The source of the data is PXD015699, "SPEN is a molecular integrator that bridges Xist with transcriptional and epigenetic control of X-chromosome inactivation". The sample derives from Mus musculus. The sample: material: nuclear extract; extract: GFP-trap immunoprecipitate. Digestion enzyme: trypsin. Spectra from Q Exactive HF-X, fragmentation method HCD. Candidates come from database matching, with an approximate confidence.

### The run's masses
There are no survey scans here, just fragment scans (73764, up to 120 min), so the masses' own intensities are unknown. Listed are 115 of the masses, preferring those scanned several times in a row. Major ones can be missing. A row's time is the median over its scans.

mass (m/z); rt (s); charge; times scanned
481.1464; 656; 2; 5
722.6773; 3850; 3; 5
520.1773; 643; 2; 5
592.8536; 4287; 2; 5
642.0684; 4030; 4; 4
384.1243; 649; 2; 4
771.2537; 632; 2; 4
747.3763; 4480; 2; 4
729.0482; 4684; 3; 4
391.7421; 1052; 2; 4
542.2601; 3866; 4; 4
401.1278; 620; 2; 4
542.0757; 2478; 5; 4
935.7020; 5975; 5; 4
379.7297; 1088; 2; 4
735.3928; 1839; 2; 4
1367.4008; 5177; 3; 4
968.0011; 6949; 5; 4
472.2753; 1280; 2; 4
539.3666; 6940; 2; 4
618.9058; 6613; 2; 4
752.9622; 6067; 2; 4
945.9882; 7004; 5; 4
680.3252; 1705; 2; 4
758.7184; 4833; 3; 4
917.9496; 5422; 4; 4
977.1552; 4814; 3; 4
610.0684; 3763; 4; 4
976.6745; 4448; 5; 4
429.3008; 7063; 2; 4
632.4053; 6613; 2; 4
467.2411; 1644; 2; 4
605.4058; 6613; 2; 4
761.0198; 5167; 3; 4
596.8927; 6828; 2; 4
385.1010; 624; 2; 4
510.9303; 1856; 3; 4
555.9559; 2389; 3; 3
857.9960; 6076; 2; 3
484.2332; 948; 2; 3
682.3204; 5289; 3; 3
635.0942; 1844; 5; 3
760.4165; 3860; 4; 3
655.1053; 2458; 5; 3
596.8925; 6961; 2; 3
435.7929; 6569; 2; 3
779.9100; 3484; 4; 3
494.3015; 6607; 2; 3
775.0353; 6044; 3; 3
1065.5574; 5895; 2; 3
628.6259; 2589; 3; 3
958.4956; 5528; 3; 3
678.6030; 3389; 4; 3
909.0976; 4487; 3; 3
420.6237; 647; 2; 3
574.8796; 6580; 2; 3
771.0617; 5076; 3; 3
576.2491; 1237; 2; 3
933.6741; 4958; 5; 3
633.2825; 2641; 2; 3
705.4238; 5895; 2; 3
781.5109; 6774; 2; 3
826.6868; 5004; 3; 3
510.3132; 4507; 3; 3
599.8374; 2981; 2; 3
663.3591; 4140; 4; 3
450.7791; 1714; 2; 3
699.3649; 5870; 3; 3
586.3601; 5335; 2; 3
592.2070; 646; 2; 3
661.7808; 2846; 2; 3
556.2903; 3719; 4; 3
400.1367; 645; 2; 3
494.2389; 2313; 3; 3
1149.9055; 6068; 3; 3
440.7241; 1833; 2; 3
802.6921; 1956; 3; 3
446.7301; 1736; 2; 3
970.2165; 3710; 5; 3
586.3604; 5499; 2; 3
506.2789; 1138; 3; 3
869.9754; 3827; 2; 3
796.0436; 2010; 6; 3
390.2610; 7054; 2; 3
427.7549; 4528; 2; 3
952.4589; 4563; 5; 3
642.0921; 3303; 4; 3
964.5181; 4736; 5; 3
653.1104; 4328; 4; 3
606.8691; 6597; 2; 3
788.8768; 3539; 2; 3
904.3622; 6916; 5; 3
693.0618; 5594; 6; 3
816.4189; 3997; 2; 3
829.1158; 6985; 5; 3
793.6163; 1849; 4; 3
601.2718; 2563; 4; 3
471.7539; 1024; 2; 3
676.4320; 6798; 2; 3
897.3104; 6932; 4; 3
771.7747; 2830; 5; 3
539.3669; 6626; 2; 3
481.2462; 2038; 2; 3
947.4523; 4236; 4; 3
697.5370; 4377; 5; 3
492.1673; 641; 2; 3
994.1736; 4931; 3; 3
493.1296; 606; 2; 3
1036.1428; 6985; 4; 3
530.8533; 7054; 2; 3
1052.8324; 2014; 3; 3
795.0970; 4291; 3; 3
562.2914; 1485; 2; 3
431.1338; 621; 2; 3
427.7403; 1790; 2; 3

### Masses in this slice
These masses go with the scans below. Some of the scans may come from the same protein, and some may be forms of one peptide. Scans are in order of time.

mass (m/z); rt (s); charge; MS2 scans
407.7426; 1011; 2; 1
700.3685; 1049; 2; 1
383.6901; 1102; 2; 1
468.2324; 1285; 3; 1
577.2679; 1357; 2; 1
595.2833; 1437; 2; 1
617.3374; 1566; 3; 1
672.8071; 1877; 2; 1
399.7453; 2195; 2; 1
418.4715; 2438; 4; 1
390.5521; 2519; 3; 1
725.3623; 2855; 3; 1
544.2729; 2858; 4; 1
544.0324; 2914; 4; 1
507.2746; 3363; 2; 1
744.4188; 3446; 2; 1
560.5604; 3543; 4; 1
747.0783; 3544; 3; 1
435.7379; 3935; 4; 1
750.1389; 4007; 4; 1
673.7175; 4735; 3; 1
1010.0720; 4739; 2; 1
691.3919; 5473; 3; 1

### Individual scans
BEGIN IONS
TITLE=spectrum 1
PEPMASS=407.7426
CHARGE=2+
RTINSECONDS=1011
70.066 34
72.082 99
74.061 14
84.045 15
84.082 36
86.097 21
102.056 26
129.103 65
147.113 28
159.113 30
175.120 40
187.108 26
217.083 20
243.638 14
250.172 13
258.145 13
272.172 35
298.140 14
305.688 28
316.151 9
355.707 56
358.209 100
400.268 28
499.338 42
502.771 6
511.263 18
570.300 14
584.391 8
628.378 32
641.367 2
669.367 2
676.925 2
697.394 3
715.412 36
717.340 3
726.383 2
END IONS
What each peak is: Imm-P at 70.066; Imm-V at 72.082; Imm-E-18 at 84.045; Imm-K-17 at 84.082; Imm-E at 102.056; a2 at 159.113; y1 at 175.120; b2 at 187.108; internal SE at 217.083; y4(2+) at 250.172; y2 at 272.172; b3-18 at 298.140; y5-18(2+) at 305.688; b3 at 316.151; y6(2+) at 358.209; y3 at 400.268; y4 at 499.338; y5 at 628.378; y6-18 at 697.394; y6 at 715.412
Peptide: VSEVKPR - almost certain
From: DNA replication licensing factor MCM7 (Mcm7, Q61881)

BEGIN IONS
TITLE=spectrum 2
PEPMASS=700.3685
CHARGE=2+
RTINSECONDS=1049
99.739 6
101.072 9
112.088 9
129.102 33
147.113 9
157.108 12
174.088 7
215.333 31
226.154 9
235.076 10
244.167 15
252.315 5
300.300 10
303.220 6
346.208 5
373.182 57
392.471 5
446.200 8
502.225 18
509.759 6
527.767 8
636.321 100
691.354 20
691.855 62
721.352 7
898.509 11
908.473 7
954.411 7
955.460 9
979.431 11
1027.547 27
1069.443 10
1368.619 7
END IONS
What each peak is: Imm-Q at 101.072; Imm-R-17 at 112.088; y1-18 at 129.102; y1 at 147.113; y3 at 346.208; b3 at 373.182; b4 at 502.225; b9(2+) at 527.767; parent-17(2+) at 691.855; y8 at 898.509; y9 at 1027.547
Peptide: RTDEPVRAEQAK - highly likely
From: LLGL scribble cell polarity complex component 2 (Llgl2, Q3TJ91)

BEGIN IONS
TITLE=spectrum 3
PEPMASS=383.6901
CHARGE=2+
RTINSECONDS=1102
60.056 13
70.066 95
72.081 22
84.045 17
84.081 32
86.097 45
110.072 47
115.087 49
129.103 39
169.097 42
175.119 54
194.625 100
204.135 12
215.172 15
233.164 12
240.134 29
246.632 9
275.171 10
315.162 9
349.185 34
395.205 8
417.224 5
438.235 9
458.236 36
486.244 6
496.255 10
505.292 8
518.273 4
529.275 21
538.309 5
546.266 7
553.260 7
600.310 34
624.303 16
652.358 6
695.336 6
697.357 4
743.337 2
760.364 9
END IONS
What each peak is: Imm-K-17 at 84.081; a2 at 115.087; y1-18 at 129.103; y2 at 204.135; y3 at 275.171; y4 at 438.235; y5 at 553.260; y6 at 624.303; y7 at 695.336
Peptide: AAADYAGK - highly likely
From: DNA polymerase delta catalytic subunit (Pold1, P52431)

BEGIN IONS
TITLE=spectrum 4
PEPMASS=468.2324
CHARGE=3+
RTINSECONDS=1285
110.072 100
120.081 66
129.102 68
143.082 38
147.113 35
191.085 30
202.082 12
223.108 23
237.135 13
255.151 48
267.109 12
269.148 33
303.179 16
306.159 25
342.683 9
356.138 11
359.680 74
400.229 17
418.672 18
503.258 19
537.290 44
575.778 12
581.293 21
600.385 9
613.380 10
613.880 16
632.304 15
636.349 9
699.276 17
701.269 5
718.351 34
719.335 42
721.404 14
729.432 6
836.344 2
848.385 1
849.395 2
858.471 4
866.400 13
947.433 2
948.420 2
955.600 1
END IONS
What each peak is: Imm-H at 110.072; Imm-F at 120.081; b5(2+) at 269.148; y2 at 303.179; b6(2+) at 342.683; b4 at 400.229; y4 at 503.258; b5 at 537.290; y5 at 632.304; y6 at 719.335; y7-18 at 848.385; y7 at 866.400
Peptide: GRSVHFSEAEQR - almost certain
From: DNA replication licensing factor MCM7 (Mcm7, Q61881)

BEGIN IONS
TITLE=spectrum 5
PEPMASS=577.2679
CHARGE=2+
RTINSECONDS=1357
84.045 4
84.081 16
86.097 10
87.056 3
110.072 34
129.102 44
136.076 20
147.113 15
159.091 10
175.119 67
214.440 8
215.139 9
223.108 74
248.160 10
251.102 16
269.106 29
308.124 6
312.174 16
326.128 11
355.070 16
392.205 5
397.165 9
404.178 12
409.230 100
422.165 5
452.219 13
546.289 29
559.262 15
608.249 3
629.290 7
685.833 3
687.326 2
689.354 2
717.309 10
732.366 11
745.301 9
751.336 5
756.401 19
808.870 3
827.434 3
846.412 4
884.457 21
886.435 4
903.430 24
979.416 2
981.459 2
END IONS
What each peak is: Imm-N at 87.056; Imm-H at 110.072; Imm-Y at 136.076; Imm-W at 159.091; y1 at 175.119; a2 at 223.108; b2 at 251.102; b3 at 308.124; y2 at 312.174; y3-17 at 392.205; y3 at 409.230; b4 at 422.165; y7(2+) at 452.219; y4 at 546.289; b5 at 608.249; a6 at 717.309; y5 at 732.366; b6 at 745.301; y6 at 846.412; y7 at 903.430; b8 at 979.416
Peptide: SYGNWHPHR - almost certain
From: LLGL scribble cell polarity complex component 2 (Llgl2, Q3TJ91)

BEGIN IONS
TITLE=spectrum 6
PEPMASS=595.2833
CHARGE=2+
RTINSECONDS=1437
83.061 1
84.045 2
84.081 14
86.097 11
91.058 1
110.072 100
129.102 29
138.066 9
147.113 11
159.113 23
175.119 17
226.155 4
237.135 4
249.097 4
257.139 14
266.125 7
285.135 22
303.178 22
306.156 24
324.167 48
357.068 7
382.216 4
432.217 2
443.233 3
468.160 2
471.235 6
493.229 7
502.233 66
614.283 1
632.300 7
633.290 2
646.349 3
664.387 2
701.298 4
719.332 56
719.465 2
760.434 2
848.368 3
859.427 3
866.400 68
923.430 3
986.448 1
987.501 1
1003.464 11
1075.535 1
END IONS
Against scan 4, the neutral mass is about 213.12 Da lighter. Shared peaks include scan 4's y2, y5, y6 and y7. Shifted by that mass: that scan's b5 to 324.167 (b3 here).
What each peak is: Imm-E-18 at 84.045; Imm-H at 110.072; a2 at 159.113; y1 at 175.119; internal VH at 237.135; internal HF-28 at 257.139; internal HF at 285.135; y2 at 303.178; b3-18 at 306.156; b3 at 324.167; y3 at 432.217; b4 at 471.235; y8-18(2+) at 493.229; y8(2+) at 502.233; y5-18 at 614.283; y5 at 632.300; y6 at 719.332; y7 at 866.400; y8 at 1003.464
Peptide: SVHFSEAEQR - almost certain
From: DNA replication licensing factor MCM7 (Mcm7, Q61881)

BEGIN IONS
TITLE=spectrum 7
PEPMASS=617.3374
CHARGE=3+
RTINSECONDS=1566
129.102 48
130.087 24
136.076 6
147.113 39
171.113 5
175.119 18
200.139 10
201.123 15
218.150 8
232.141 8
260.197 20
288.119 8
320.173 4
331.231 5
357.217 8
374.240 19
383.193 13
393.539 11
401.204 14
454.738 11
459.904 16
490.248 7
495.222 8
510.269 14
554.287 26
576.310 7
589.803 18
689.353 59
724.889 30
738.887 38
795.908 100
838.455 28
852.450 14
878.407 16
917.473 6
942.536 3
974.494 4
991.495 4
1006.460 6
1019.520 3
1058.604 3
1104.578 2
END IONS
What each peak is: y1-18 at 129.102; y1-17 at 130.087; y1 at 147.113; internal AV at 171.113; y2 at 260.197; internal TGE at 288.119; y3-17 at 357.217; y3 at 374.240; b9(2+) at 454.738; b11(2+) at 554.287; b12(2+) at 589.803; b14(2+) at 689.353; b15(2+) at 738.887; b16(2+) at 795.908; y17-18(2+) at 838.455; b17(2+) at 852.450; y9 at 942.536
Peptide: RRPGGPTGEAQAQAVNIK - highly likely
From: LLGL scribble cell polarity complex component 2 (Llgl2, Q3TJ91)

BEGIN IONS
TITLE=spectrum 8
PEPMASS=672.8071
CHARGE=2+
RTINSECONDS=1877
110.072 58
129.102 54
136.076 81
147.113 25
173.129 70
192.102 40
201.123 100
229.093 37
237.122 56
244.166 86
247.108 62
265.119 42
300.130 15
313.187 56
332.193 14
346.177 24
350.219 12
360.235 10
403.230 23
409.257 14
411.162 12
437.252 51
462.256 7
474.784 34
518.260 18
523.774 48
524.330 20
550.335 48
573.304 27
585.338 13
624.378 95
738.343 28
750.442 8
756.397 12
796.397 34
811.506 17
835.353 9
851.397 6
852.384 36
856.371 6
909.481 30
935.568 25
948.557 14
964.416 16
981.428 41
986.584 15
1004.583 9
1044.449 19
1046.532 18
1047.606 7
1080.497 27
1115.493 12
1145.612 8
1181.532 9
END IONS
What each peak is: y1-18 at 129.102; Imm-Y at 136.076; y1 at 147.113; y2-17 at 201.123; a2 at 237.122; b2-18 at 247.108; b2 at 265.119; y3 at 332.193; b3-18 at 346.177; y4 at 403.230; y5 at 518.260; y7 at 738.343; y8-17 at 835.353; y8 at 852.384; y9 at 981.428; y10 at 1080.497
Peptide: YTVENGYDANAK - almost certain
From: DNA polymerase delta catalytic subunit (Pold1, P52431)

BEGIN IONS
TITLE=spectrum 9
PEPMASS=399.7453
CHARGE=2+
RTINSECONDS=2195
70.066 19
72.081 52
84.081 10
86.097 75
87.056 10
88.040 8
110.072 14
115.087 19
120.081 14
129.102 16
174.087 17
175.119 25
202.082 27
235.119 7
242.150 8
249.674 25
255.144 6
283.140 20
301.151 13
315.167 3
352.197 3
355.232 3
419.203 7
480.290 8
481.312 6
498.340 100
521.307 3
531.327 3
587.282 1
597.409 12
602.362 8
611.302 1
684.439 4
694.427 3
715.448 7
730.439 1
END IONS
What each peak is: Imm-P at 70.066; Imm-V at 72.081; Imm-L/I at 86.097; a1 at 87.056; a2 at 174.087; y1 at 175.119; b2 at 202.082; y4(2+) at 249.674; b3-18 at 283.140; b3 at 301.151; y4-17 at 481.312; y4 at 498.340; y5 at 597.409; y6 at 684.439
Peptide: NSVPILR - highly likely
From: DNA polymerase delta catalytic subunit (Pold1, P52431)

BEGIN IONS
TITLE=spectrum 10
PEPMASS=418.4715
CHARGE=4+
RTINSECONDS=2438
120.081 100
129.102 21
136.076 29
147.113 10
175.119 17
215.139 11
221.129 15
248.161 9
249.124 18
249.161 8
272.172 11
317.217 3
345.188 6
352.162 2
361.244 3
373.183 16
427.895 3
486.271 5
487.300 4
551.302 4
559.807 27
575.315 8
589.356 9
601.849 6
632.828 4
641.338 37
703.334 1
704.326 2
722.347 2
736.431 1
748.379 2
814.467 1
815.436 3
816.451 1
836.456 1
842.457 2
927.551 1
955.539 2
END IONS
What each peak is: Imm-F at 120.081; Imm-Y at 136.076; y1 at 175.119; y6(3+) at 221.129; a2 at 249.124; y2 at 272.172; y11(3+) at 427.895; y9(2+) at 486.271; y4 at 487.300; y10(2+) at 559.807; y11-17(2+) at 632.828; y11(2+) at 641.338; y8 at 815.436
Peptide: FELYFRGPSSSKPR - almost certain
From: DNA replication licensing factor MCM7 (Mcm7, Q61881)

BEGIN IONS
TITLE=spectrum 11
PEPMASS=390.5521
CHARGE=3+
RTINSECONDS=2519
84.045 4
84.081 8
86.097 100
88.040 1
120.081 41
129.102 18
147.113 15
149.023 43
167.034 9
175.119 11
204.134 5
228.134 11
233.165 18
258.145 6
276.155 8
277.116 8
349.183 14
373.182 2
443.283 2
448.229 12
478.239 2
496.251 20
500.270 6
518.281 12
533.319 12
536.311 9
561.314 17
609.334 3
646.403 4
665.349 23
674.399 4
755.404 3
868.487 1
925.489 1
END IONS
What each peak is: Imm-L/I at 86.097; Imm-F at 120.081; y1 at 175.119; y3 at 349.183; b4 at 448.229; y4-18 at 478.239; y4 at 496.251; a5 at 533.319; b5 at 561.314; y5 at 609.334; a6 at 646.403; b6 at 674.399
Peptide: RYAGLLFSSR - almost certain
From: DNA polymerase delta catalytic subunit (Pold1, P52431)

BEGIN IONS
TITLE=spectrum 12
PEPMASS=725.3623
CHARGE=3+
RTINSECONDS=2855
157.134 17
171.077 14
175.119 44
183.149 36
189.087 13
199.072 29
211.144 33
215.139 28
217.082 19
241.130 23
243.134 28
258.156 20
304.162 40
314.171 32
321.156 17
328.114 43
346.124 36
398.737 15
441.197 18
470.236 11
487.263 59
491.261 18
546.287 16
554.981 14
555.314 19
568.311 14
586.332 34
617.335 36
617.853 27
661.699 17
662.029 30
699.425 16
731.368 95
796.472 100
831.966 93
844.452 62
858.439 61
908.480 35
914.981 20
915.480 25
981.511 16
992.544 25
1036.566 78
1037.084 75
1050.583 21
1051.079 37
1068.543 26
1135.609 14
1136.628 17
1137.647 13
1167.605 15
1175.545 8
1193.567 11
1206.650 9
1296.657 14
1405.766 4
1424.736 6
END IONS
What each peak is: y1 at 175.119; a2 at 189.087; b2-18 at 199.072; b2 at 217.082; y2 at 304.162; b3-18 at 328.114; b3 at 346.124; b4-18 at 441.197; y8(2+) at 491.261; y4 at 546.287; y6 at 731.368; y7 at 844.452; y14(2+) at 858.439; y15(2+) at 914.981; y15(2+)+i at 915.480; y8 at 981.511; y9 at 1068.543; y10 at 1167.605; b10 at 1193.567; y11 at 1296.657; y12 at 1424.736
Peptide: ESELYQKEVSHLNALEER - almost certain
From: DNA polymerase delta catalytic subunit (Pold1, P52431)
Probably co-isolated: ELAVQIYEEARK (2+, m/z 724.89): b2 at 243.134; b3 at 314.171; y7 at 908.480; y9 at 1135.609; y10 at 1206.650

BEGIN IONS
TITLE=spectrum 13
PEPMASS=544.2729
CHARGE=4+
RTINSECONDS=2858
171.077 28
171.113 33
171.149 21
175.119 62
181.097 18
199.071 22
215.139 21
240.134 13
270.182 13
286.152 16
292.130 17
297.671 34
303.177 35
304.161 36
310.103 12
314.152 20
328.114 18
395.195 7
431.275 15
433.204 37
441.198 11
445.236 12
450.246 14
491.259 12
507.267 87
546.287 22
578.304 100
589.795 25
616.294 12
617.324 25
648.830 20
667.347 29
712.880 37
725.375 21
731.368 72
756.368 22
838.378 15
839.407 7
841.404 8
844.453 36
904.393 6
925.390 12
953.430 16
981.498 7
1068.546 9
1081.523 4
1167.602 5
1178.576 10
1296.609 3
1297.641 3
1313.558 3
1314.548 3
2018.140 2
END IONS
The same neutral mass as scan 12, at another charge and at about the same time. The peaks in common include that scan's y2, y4, y6, y7, y8, y8(2+), y9 and y10.
What each peak is: y1 at 175.119; b2-18 at 199.071; y2-18 at 286.152; y2 at 304.161; b3-18 at 328.114; y3 at 433.204; b4-18 at 441.198; y8(2+) at 491.259; y4 at 546.287; y5 at 617.324; y11(2+) at 648.830; y12(2+) at 712.880; y6 at 731.368; y7 at 844.453; y8 at 981.498; y9 at 1068.546; y10 at 1167.602
Peptide: ESELYQKEVSHLNALEER - almost certain
From: DNA polymerase delta catalytic subunit (Pold1, P52431)

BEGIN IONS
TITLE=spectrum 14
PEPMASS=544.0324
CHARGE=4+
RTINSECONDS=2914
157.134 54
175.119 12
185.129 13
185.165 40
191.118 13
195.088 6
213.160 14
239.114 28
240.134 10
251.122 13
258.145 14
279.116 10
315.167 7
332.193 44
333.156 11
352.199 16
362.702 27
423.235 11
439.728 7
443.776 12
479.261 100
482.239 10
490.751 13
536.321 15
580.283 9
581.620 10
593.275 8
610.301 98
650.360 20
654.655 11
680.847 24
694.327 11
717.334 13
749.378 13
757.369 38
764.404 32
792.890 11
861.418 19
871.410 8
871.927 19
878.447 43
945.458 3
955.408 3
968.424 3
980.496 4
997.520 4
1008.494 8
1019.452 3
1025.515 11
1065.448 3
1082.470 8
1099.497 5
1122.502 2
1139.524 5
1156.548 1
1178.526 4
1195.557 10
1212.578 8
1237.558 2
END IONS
What each peak is: y1 at 175.119; a2 at 185.165; b2 at 213.160; y5(2+) at 362.702; y15(3+) at 581.620; y11(2+) at 680.847; y12(2+) at 749.378; y13(2+) at 792.890; y15(2+) at 871.927; y16(2+) at 945.458
Peptide: LVAFGTSHGFGLFDHQQRR - highly likely
From: LLGL scribble cell polarity complex component 2 (Llgl2, Q3TJ91)

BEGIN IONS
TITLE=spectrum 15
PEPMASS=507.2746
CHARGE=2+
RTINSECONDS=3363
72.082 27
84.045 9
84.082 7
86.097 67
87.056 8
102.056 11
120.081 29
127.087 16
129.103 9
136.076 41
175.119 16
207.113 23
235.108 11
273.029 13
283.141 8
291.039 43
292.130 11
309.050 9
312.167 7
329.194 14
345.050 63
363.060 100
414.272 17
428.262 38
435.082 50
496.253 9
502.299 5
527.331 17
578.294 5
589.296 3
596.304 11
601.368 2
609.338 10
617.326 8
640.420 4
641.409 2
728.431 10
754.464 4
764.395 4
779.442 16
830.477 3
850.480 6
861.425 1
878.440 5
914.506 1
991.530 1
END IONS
Relative to scan 11, the neutral mass is about 156.10 Da lighter. Recurring here: that scan's y1, y4 and y5. Shifted by that mass: scan 11's b4 to 292.130 (b3 here).
What each peak is: Imm-L/I at 86.097; Imm-F at 120.081; Imm-Y at 136.076; y1 at 175.119; a2 at 207.113; b2 at 235.108; b3 at 292.130; y4 at 496.253; y5 at 609.338; y7 at 779.442; y8 at 850.480
Peptide: YAGLLFSSR - almost certain
From: DNA polymerase delta catalytic subunit (Pold1, P52431)
Probably co-isolated: TPQAPTPANLVVGPR (3+, m/z 506.62): y3 at 329.194; y4 at 428.262; y5 at 527.331; b6 at 596.304; b8 at 764.395; b9 at 878.440

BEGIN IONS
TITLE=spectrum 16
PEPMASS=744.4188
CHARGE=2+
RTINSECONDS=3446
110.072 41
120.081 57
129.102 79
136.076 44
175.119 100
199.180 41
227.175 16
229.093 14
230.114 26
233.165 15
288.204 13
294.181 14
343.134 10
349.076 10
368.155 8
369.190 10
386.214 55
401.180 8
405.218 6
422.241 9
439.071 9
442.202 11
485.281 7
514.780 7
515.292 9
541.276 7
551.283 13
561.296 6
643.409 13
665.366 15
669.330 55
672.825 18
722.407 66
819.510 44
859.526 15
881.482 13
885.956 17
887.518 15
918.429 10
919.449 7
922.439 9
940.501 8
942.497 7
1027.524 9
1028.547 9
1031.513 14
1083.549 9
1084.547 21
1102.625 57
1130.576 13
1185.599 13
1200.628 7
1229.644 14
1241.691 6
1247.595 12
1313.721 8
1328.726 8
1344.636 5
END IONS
What each peak is: Imm-F at 120.081; y1 at 175.119; b2 at 230.114; y2 at 288.204; b3-17 at 369.190; b3 at 386.214; b9(2+) at 514.780; b6 at 669.330; y7 at 819.510; b8 at 881.482; b9 at 1028.547; y10 at 1102.625; b11 at 1200.628; y11-17 at 1241.691; b12 at 1313.721
Peptide: TQRPADVIFATIR - almost certain
From: DNA replication licensing factor MCM7 (Mcm7, Q61881)

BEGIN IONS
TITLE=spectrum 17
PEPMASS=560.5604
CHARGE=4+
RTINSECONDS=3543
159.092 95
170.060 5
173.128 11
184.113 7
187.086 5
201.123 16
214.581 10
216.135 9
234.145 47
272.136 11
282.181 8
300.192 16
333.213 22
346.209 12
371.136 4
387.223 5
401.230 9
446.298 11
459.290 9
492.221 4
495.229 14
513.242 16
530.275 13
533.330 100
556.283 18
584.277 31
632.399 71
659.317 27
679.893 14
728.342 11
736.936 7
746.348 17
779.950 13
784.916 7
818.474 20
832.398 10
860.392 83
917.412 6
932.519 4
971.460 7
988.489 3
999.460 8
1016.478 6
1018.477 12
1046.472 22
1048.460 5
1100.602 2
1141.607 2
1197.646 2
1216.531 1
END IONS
What each peak is: y2-17 at 201.123; b2 at 272.136; y4 at 346.209; y5 at 459.290; b5-18 at 495.229; b5 at 513.242; a6 at 556.283; b6 at 584.277; y13(2+) at 679.893; y15(2+) at 779.950
Peptide: RDPGSAPSLGDRVPYVIIGAAK - highly likely
From: DNA polymerase delta catalytic subunit (Pold1, P52431)
Probably co-isolated: LREMESNWVSLVSK (3+, m/z 559.96): y2 at 234.145; y3 at 333.213; y4 at 446.298; b4 at 530.275; y5 at 533.330; y6 at 632.399; b5 at 659.317; b6 at 746.348; y7 at 818.474; b7 at 860.392; y8 at 932.519; b8 at 1046.472

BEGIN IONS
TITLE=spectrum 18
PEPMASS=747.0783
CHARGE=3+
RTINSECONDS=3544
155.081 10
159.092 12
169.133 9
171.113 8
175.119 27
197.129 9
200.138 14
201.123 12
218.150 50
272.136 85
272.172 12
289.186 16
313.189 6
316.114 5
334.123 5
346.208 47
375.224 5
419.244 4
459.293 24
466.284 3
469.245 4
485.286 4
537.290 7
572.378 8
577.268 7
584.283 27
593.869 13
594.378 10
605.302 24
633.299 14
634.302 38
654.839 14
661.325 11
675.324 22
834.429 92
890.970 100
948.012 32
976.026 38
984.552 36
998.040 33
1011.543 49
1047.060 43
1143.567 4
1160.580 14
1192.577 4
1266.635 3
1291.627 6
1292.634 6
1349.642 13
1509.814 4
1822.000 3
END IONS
The same neutral mass as scan 17, at another charge and at about the same time. Recurring here: scan 17's b2, b6, y4 and y5.
What each peak is: internal PG at 155.081; internal VP-28 at 169.133; internal LG at 171.113; internal VP at 197.129; y2-18 at 200.138; y2-17 at 201.123; y2 at 218.150; b2 at 272.136; y3 at 289.186; internal IGAA at 313.189; y4 at 346.208; y5 at 459.293; y9(2+) at 466.284; y6 at 572.378; b6 at 584.283; y11(2+) at 593.869; b12(2+) at 605.302; b13(2+) at 654.839; b16(2+) at 834.429; b17(2+) at 890.970; b19(2+) at 976.026; y20(2+) at 984.552; b20(2+) at 1011.543; b21(2+) at 1047.060; b12-17 at 1192.577
Peptide: RDPGSAPSLGDRVPYVIIGAAK - almost certain
From: DNA polymerase delta catalytic subunit (Pold1, P52431)

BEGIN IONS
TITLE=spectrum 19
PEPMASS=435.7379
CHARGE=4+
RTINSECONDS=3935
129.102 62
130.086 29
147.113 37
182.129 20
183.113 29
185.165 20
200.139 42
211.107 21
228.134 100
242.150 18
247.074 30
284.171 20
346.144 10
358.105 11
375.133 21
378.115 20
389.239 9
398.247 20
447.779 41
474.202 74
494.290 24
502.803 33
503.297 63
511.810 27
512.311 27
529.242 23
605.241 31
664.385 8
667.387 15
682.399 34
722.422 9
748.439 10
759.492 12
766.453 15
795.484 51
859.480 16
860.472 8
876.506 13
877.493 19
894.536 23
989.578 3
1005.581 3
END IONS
What each peak is: y1-18 at 129.102; y1-17 at 130.086; y1 at 147.113; a2 at 200.139; b2-17 at 211.107; b2 at 228.134; internal LQ at 242.150; internal MD at 247.074; y2 at 284.171; internal QMD at 375.133; internal MDM at 378.115; y6-18(2+) at 389.239; y6(2+) at 398.247; y7(2+) at 447.779; b4 at 474.202; y8-18(2+) at 502.803; y8-17(2+) at 503.297; y8(2+) at 511.810; y8(2+)+i at 512.311; b5 at 605.241; y5-18 at 664.385; y5 at 682.399; y6 at 795.484; y8-17 at 1005.581
Peptide: VQMDMLQVLLREHK - almost certain
From: DNA polymerase delta catalytic subunit (Pold1, P52431)

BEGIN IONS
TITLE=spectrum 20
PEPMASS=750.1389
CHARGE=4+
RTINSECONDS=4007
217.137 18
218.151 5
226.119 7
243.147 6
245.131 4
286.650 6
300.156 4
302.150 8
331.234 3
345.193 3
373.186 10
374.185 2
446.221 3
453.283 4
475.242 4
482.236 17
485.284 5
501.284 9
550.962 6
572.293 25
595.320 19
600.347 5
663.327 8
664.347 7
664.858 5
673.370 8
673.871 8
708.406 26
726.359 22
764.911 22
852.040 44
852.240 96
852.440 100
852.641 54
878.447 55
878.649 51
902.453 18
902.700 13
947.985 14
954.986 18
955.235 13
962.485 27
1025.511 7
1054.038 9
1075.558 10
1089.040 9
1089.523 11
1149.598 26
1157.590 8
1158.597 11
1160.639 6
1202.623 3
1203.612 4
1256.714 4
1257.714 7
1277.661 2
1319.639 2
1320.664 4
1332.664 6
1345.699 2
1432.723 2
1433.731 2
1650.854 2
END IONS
What each peak is: internal VEA at 300.156; b6-17(2+) at 373.186; b7(2+) at 446.221; y4 at 482.236; y5 at 595.320; b5 at 663.327; y6 at 708.406; b18(3+) at 726.359; y13(2+) at 764.911; b8 at 962.485; y18(2+) at 1054.038; b9 at 1075.558; b18(2+) at 1089.040; y10 at 1160.639; b10 at 1203.612; b11 at 1332.664
Peptide: RVFEMVEALQEHPRDPNQILIGYSR - almost certain
From: LLGL scribble cell polarity complex component 2 (Llgl2, Q3TJ91)

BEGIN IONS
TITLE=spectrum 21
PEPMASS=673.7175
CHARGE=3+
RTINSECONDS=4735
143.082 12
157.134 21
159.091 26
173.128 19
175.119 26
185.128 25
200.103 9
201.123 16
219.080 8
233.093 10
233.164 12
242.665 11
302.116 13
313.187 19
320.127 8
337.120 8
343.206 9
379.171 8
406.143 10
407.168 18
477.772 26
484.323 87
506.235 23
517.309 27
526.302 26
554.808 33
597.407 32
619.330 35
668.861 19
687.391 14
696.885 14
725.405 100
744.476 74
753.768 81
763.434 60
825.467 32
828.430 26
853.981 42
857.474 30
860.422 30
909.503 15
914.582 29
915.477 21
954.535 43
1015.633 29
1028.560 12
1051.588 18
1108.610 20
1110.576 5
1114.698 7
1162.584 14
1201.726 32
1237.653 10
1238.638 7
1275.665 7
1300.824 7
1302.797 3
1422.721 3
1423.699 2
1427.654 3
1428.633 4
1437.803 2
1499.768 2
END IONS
What each peak is: a2 at 157.134; y1 at 175.119; b2 at 185.128; y4(2+) at 242.665; b3 at 313.187; internal PGDH at 407.168; y4 at 484.323; internal PGDHV at 506.235; y5 at 597.407; y6 at 744.476; y16(2+) at 853.981; b17-18(2+) at 857.474; y17-17(2+) at 909.503; y8 at 914.582; y9 at 1015.633; y10 at 1114.698; b12 at 1162.584; y11 at 1201.726; b13 at 1275.665
Peptide: IAQPGDHVSVTGIFLPVLR - almost certain
From: DNA replication licensing factor MCM7 (Mcm7, Q61881)

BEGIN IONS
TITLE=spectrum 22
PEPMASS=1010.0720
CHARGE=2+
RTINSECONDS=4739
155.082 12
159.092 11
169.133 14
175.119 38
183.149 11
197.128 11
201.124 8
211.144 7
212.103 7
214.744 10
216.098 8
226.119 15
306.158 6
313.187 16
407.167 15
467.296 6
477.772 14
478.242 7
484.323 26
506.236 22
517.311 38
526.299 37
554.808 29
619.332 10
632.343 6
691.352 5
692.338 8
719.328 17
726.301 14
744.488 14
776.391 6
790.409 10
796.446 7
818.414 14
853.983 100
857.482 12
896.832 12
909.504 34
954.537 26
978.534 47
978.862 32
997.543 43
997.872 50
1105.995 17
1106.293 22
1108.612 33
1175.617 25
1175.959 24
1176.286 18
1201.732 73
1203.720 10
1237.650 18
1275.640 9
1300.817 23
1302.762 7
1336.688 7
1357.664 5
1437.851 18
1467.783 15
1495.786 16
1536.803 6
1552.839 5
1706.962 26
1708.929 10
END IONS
The same neutral mass as scan 21, in a different charge state and at about the same time. The peaks in common include scan 21's b3, y1, y4, y6, y11 and y16(2+).
What each peak is: y1 at 175.119; b3 at 313.187; internal PGDH at 407.167; y4-17 at 467.296; y4 at 484.323; internal PGDHV at 506.236; y6 at 744.488; y15-18(2+) at 796.446; b8 at 818.414; y16(2+) at 853.983; b17-18(2+) at 857.482; y17-17(2+) at 909.504; y11 at 1201.732; y12 at 1300.817; y13 at 1437.851; y16 at 1706.962
Peptide: IAQPGDHVSVTGIFLPVLR - highly likely
From: DNA replication licensing factor MCM7 (Mcm7, Q61881)

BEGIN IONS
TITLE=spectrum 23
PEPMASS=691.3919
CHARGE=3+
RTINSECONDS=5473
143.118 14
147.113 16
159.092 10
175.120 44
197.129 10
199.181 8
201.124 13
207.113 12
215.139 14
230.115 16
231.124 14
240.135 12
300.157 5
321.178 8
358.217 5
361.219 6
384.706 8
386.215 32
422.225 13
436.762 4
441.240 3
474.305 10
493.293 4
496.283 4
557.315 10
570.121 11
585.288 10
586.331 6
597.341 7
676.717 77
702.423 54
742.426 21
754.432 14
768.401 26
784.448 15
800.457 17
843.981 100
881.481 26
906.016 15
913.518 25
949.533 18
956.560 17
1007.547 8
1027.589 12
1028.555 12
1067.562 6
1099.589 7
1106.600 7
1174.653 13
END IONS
Compared with scan 16, this peptide measures about 584.33 Da heavier. Shared peaks include that scan's b2, b3, b8, b9 and y1.
What each peak is: y1 at 175.120; internal TI-18 at 197.129; internal TI at 215.139; b2 at 230.115; a3 at 358.217; y3 at 361.219; b7(2+) at 384.706; b3 at 386.215; y7(2+) at 436.762; b8(2+) at 441.240; y4 at 474.305; y5-17 at 586.331; y12(2+) at 702.423; y6-17 at 742.426; b7 at 768.401; y15(2+) at 843.981; b8 at 881.481; b16(2+) at 906.016; y16-17(2+) at 913.518; b17(2+) at 949.533; y8-17 at 956.560; y9-17 at 1027.589; b9 at 1028.555; b10 at 1099.589; y10-17 at 1174.653
Peptide: TQRPADVIFATIRELVSR - almost certain
From: DNA replication licensing factor MCM7 (Mcm7, Q61881)

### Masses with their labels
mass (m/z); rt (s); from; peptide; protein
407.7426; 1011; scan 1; VSEVKPR; Mcm7
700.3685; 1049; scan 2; RTDEPVRAEQAK; Llgl2
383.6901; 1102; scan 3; AAADYAGK; Pold1
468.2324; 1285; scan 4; GRSVHFSEAEQR; Mcm7
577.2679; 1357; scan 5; SYGNWHPHR; Llgl2
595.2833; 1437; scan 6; SVHFSEAEQR; Mcm7
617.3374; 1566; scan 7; RRPGGPTGEAQAQAVNIK; Llgl2
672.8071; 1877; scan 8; YTVENGYDANAK; Pold1
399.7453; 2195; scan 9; NSVPILR; Pold1
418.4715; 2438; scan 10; FELYFRGPSSSKPR; Mcm7
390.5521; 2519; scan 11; RYAGLLFSSR; Pold1
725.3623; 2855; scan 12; ESELYQKEVSHLNALEER; Pold1
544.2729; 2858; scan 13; ESELYQKEVSHLNALEER; Pold1
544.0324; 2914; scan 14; LVAFGTSHGFGLFDHQQRR; Llgl2
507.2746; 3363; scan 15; YAGLLFSSR; Pold1
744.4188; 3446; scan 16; TQRPADVIFATIR; Mcm7
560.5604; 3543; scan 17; RDPGSAPSLGDRVPYVIIGAAK; Pold1
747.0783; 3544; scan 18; RDPGSAPSLGDRVPYVIIGAAK; Pold1
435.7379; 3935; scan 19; VQMDMLQVLLREHK; Pold1
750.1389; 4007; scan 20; RVFEMVEALQEHPRDPNQILIGYSR; Llgl2
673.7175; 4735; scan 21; IAQPGDHVSVTGIFLPVLR; Mcm7
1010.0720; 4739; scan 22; IAQPGDHVSVTGIFLPVLR; Mcm7
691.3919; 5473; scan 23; TQRPADVIFATIRELVSR; Mcm7

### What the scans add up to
- Scans 1, 4, 6, 10, 16, 21, 22 and 23: 7 peptides of DNA replication licensing factor MCM7 (Mcm7, Q61881). These scans cover residues 134-147, 170-176, 264-282 and 654-683 of its 719 residues.
- Scans 2, 5, 7, 14 and 20: 5 peptides of LLGL scribble cell polarity complex component 2 (Llgl2, Q3TJ91). These scans cover residues 186-210, 602-620, 667-684, 757-768 and 1006-1014 of its 1027 residues.
- Scans 3, 8, 9, 11, 12, 13, 15, 17, 18 and 19: 8 peptides of DNA polymerase delta catalytic subunit (Pold1, P52431). These scans cover residues 118-124, 453-466, 737-748, 806-815, 888-895, 908-929 and 1031-1048 of its 1105 residues.